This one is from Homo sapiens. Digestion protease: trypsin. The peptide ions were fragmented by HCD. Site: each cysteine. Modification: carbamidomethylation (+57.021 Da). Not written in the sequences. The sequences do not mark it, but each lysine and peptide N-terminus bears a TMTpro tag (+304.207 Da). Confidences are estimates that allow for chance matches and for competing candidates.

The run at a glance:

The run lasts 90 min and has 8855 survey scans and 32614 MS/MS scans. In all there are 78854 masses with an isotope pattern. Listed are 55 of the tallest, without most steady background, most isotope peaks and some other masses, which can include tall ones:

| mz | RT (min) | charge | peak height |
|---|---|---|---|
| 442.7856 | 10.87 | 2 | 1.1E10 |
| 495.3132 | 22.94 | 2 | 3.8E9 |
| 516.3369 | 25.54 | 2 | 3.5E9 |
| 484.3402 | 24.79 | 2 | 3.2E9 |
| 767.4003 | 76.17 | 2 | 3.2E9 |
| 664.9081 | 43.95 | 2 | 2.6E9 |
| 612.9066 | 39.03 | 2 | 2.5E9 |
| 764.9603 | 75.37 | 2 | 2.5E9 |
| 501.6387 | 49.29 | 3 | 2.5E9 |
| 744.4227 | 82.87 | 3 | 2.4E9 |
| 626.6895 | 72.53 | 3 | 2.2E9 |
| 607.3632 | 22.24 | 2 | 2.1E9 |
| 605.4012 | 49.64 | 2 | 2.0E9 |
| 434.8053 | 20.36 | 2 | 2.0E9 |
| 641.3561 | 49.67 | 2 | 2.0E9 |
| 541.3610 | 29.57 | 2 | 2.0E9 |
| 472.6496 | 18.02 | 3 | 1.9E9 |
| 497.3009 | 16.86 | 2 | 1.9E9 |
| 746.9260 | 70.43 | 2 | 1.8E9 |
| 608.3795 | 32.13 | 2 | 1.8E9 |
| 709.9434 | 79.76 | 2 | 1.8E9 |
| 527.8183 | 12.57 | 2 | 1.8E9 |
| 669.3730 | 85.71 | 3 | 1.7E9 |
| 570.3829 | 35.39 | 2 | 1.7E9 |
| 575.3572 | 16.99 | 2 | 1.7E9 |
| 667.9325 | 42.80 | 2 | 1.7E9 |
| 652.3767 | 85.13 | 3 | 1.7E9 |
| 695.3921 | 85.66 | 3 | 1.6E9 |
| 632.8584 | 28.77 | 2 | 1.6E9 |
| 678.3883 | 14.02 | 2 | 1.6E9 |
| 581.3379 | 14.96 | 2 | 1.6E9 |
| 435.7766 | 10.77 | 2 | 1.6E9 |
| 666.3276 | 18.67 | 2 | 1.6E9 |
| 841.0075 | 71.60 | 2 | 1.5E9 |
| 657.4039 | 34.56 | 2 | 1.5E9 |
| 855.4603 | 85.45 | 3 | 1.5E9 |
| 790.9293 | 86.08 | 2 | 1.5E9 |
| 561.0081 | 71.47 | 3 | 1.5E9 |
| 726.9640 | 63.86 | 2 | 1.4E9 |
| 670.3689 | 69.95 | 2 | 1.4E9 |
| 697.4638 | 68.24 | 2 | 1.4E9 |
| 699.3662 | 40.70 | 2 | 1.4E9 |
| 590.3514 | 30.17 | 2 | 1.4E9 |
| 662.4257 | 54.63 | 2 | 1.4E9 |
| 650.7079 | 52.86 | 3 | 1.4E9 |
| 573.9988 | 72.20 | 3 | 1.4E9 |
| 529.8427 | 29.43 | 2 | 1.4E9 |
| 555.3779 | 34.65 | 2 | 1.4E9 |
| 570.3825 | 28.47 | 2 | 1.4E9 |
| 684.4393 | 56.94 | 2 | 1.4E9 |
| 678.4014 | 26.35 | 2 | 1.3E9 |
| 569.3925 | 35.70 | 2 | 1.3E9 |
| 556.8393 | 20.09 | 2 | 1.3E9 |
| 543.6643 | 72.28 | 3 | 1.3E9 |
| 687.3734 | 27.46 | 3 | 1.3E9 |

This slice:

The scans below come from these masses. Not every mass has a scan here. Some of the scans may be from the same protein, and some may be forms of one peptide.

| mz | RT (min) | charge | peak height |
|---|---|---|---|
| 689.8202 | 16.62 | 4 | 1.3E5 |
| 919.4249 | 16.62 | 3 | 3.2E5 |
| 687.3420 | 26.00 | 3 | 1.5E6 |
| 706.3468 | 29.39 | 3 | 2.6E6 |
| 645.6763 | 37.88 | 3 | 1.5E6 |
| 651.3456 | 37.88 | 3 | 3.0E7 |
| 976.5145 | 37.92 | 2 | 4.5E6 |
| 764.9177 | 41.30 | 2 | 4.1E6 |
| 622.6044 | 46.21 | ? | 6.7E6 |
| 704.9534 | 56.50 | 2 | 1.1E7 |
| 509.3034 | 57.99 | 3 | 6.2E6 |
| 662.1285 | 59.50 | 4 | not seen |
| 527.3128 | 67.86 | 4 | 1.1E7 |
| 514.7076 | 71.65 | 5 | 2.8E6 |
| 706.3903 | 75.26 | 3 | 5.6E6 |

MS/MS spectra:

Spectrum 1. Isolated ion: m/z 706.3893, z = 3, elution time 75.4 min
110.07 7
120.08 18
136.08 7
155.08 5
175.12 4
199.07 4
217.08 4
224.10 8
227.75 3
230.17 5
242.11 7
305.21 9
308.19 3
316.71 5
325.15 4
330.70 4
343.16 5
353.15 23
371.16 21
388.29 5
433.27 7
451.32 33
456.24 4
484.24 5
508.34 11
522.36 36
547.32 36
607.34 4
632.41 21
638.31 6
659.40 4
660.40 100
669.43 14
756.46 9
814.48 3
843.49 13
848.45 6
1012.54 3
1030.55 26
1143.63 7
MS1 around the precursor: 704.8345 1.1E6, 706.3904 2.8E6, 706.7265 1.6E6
Proposed peptide: QNIPGSELMSSFAK (almost certain, 99%)
Matched peaks: Imm-F 120.08, int(PG) 155.08, int(SE-H2O) 199.07, int(SE) 217.08, int(PGS-H2O) 224.10, int(PGS) 242.11, tag ion 305.21, int(PGSE) 371.16, b1 433.27, y1 451.32, int(PGSEL) 484.24, y2 522.36, b2 547.32, a3 632.41, b3 660.40, y3 669.43, y4 756.46, b5 814.48, y5 843.49, b7-H2O 1012.54, b7 1030.55, b8 1143.63

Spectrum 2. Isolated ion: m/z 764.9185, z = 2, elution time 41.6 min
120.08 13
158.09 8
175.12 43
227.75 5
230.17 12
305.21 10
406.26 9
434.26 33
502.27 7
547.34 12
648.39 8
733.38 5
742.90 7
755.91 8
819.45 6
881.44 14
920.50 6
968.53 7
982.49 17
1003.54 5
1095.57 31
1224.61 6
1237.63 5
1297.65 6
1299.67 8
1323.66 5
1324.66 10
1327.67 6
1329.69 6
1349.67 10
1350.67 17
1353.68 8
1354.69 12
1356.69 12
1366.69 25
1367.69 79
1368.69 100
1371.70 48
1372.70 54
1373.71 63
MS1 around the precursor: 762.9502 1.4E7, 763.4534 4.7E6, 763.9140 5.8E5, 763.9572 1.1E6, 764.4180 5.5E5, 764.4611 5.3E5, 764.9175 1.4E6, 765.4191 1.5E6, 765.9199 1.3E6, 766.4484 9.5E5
Proposed peptide: ELTGGGTTFSVR (almost certain, 99%)
Matched peaks: Imm-F 120.08, y1-NH3 158.09, y1 175.12, tag ion 305.21, a1 406.26, b1 434.26, b2 547.34, b3 648.39, prec-H2O++ 755.91, b6 819.45, y9 881.44, b7 920.50, y10 982.49, b8-H2O 1003.54, y11 1095.57, b10-H2O 1237.63

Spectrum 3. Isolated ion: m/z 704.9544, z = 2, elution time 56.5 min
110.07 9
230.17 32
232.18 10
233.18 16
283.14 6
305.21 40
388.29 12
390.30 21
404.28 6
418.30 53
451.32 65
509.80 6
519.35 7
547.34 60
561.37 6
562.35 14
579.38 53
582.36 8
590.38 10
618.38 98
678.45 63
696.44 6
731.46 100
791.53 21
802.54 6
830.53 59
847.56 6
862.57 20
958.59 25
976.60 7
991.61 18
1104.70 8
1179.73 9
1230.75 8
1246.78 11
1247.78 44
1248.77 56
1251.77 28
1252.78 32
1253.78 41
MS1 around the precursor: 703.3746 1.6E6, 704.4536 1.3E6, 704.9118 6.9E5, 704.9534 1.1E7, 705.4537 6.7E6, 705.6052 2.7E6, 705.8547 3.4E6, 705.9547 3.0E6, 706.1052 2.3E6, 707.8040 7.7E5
Proposed peptide: LEAIVQK (almost certain, 99%)
Matched peaks: tag ion 305.21, a1 390.30, b1 418.30, y1 451.32, a2 519.35, b2 547.34, y2-H2O 561.37, y2-NH3 562.35, y2 579.38, a3 590.38, b3 618.38, y3 678.45, prec-NH3++ 696.44, b4 731.46, y4 791.53, a5 802.54, b5 830.53, y5 862.57, b6 958.59, y6 991.61

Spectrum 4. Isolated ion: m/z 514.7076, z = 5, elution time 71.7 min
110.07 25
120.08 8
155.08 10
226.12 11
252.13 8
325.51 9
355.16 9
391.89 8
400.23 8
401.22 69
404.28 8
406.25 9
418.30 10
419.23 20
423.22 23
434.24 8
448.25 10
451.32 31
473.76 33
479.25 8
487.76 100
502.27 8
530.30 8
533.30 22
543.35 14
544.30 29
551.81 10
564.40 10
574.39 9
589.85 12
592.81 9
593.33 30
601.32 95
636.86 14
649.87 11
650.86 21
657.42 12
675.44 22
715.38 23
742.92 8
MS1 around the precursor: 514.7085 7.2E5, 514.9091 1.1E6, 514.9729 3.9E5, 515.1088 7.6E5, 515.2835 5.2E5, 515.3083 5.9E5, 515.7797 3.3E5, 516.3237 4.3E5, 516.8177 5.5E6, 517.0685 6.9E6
Proposed peptide: VPGHHNGVTIPAPPLDVLK (highly likely, 90%)
Matched peaks: Imm-H 110.07, b1 404.28, int(PPLD) 423.22, y1 451.32, b6++ 473.76, b7++ 502.27, y7++ 543.35, b8++ 551.81, y2 564.40, b9-H2O++ 593.33, b10-H2O++ 649.87, b12++ 742.92

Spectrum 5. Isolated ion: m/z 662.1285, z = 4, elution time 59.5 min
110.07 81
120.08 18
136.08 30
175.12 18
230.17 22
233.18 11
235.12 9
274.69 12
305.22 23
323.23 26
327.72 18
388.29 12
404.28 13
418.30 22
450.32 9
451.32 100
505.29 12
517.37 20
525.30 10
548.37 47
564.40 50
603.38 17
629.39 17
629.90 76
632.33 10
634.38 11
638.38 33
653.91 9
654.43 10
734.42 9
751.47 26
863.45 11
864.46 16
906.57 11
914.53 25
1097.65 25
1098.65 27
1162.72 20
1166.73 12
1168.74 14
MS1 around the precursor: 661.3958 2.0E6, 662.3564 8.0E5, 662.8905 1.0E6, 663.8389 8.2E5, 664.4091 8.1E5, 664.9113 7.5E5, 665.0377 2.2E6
Proposed peptide: VIHLSNLPHSGYSDSAVLK (highly likely, 90%)
Matched peaks: Imm-H 110.07, Imm-Y 136.08, tag ion 305.22, b3++ 327.72, b1 404.28, y1 451.32, b2 517.37, y2 564.40, b3 654.43

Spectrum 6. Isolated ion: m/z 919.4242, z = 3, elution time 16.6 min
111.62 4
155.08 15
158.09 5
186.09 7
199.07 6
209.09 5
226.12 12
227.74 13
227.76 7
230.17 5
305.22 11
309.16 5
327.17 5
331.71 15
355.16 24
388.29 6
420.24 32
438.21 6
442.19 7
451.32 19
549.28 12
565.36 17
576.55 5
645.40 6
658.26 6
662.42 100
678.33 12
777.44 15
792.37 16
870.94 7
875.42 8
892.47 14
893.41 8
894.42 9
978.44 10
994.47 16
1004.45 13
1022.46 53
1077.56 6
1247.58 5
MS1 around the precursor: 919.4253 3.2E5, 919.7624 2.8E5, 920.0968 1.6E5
Proposed peptide: N[+0.9840]EENTEPGAESSENADDPNK (almost certain, 99%)
Matched peaks: int(PG) 155.08, int(NA-CO) 158.09, int(NA) 186.09, int(PGA) 226.12, tag ion 305.22, y3++ 331.71, int(EPGA) 355.16, b1 420.24, int(NTEP) 442.19, y1 451.32, b2 549.28, y2 565.36, y3-NH3 645.40, y3 662.42, b3 678.33, y4 777.44, b4 792.37, y5 892.47, b5 893.41, b5 M+1 894.42, a6 994.47, b6-H2O 1004.45, b6 1022.46, y7 1077.56, b9 1247.58

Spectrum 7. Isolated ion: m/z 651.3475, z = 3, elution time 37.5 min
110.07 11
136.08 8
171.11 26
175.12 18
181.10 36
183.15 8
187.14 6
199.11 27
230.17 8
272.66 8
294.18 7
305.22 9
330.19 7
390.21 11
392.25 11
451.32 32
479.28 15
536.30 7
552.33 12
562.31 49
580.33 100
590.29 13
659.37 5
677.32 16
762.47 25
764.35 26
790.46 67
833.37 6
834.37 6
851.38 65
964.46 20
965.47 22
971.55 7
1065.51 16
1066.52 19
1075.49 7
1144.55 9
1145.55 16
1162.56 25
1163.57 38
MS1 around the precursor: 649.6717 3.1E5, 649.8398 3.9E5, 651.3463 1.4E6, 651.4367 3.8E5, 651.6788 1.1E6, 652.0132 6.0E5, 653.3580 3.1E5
Proposed peptide: SSTPLPTISSSAENTR (almost certain, 99%)
Matched peaks: int(TP-CO) 171.11, y1 175.12, int(TP-H2O) 181.10, int(TP) 199.11, tag ion 305.22, y3 390.21, b1 392.25, b2 479.28, a3 552.33, b3-H2O 562.31, b3 580.33, y5 590.29, b4-H2O 659.37, y6 677.32, a5 762.47, y7 764.35, b5 790.46, y8-H2O 833.37, y8 851.38, y9 964.46, y9 M+1 965.47, y10 1065.51, y10 M+1 1066.52, y11-H2O 1144.55, y11 1162.56

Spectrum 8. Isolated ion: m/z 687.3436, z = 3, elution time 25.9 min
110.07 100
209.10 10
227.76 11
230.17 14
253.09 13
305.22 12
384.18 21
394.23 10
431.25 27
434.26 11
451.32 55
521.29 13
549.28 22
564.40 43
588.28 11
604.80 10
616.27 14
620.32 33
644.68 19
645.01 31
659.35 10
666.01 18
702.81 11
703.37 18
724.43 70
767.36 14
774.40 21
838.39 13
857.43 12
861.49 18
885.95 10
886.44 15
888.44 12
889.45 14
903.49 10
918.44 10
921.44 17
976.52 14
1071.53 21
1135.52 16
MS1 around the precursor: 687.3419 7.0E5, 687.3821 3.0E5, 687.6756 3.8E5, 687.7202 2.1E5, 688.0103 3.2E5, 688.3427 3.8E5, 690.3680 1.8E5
Proposed peptide: EDAM[+15.9949]AM[+15.9949]VDHCLK (almost certain, 99%)
Matched peaks: Imm-H 110.07, int(DH) 253.09, tag ion 305.22, y4++ 431.25, b1 434.26, y1 451.32, a2 521.29, b2 549.28, y2 564.40, b3 620.32, prec-CH4SO+++ 666.01, y3 724.43, b4 767.36, b5-CH4SO 774.40, b5 838.39, y4 861.49, b6-CH4SO 921.44, y5 976.52, b8-CH4SO 1135.52

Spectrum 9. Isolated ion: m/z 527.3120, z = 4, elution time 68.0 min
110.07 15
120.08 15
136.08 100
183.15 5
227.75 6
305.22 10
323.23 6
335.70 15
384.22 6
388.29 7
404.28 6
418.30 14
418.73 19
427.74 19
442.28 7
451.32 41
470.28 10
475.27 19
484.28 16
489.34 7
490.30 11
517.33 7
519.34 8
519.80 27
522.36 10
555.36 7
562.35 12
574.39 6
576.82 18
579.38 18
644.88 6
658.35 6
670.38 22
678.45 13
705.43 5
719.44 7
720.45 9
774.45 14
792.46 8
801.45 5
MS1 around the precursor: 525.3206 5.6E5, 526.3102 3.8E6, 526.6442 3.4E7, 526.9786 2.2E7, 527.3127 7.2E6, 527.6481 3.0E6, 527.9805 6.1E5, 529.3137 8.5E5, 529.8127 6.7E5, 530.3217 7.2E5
Proposed peptide: HLDPSLANYLVQK (almost certain, 99%)
Matched peaks: Imm-H 110.07, Imm-Y 136.08, tag ion 305.22, b3++ 335.70, b4++ 384.22, b5-H2O++ 418.73, b5++ 427.74, b1 442.28, y1 451.32, b6-H2O++ 475.27, b6++ 484.28, b7++ 519.80, b2 555.36, y2-NH3 562.35, b8++ 576.82, y2 579.38, b9++ 658.35, b3 670.38, y3 678.45

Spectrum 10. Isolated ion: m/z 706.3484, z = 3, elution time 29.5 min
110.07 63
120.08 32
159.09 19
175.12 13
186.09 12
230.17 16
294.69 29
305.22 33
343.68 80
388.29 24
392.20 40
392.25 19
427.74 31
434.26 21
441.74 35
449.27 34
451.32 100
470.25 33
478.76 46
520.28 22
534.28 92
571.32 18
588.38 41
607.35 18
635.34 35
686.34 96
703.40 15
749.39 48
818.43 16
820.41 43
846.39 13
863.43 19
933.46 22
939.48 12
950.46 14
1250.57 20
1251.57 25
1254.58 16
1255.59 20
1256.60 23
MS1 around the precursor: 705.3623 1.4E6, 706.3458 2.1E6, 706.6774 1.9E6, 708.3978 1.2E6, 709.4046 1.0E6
Proposed peptide: SGWNNSSFDDDHK (highly likely, 90%)
Matched peaks: Imm-H 110.07, Imm-F 120.08, Imm-W 159.09, y2++ 294.69, tag ion 305.22, b1 392.25, b2 449.27, y1 451.32, y2 588.38, a3 607.35, b3 635.34, y3 703.40, b4 749.39, y4 818.43, b5 863.43, y5 933.46, b6 950.46, y8 1254.58, y8 M+1 1255.59, y8 M+2 1256.60

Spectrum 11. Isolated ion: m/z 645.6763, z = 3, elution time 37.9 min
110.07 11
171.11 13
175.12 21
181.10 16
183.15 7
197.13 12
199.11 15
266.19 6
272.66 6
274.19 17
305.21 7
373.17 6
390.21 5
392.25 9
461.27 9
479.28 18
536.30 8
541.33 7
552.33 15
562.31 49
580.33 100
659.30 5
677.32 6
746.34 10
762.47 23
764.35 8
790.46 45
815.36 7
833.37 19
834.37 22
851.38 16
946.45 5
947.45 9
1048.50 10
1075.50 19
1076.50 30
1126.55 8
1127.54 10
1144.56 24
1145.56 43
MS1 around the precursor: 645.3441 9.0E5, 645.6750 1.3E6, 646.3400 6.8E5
Proposed peptide: unassigned

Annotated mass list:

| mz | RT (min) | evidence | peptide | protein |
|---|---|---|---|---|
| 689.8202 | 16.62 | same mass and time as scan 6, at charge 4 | N[+0.9840]EENTEPGAESSENADDPNK | MATR3 |
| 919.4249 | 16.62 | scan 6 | N[+0.9840]EENTEPGAESSENADDPNK | MATR3 |
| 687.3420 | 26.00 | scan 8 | EDAM[+15.9949]AM[+15.9949]VDHCLK | MATR3 |
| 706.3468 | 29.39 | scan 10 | SGWNNSSFDDDHK | PKP4 |
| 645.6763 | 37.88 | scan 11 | unassigned | - |
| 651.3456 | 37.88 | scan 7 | SSTPLPTISSSAENTR | TMPO |
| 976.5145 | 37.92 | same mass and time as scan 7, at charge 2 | SSTPLPTISSSAENTR | TMPO |
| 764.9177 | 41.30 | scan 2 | ELTGGGTTFSVR | BRD1 |
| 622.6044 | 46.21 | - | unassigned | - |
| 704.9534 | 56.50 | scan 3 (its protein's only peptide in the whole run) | LEAIVQK | TCF20 (or a close relative) (rests on one peptide) |
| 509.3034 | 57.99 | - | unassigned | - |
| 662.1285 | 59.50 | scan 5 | VIHLSNLPHSGYSDSAVLK | MATR3 |
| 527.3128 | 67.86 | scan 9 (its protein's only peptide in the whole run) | HLDPSLANYLVQK | SUV39H1 (rests on one peptide) |
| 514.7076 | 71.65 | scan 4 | VPGHHNGVTIPAPPLDVLK | BRD1 |
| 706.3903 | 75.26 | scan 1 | QNIPGSELMSSFAK | TMPO |

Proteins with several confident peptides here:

- Scans 1 and 7: 2 peptides of Lamina-associated polypeptide 2, isoform alpha (TMPO, P42166). These scans cover residues 158-173 and 449-462 of its 694 residues.
- Scans 2 and 4: 2 peptides of Bromodomain-containing protein 1 (BRD1, O95696). These scans cover residues 369-380 and 955-973 of its 1058 residues.
- Scans 5, 6 and 8: 3 peptides of Matrin-3 (MATR3, P43243). These scans cover residues 497-515, 543-554 and 737-756 of its 847 residues.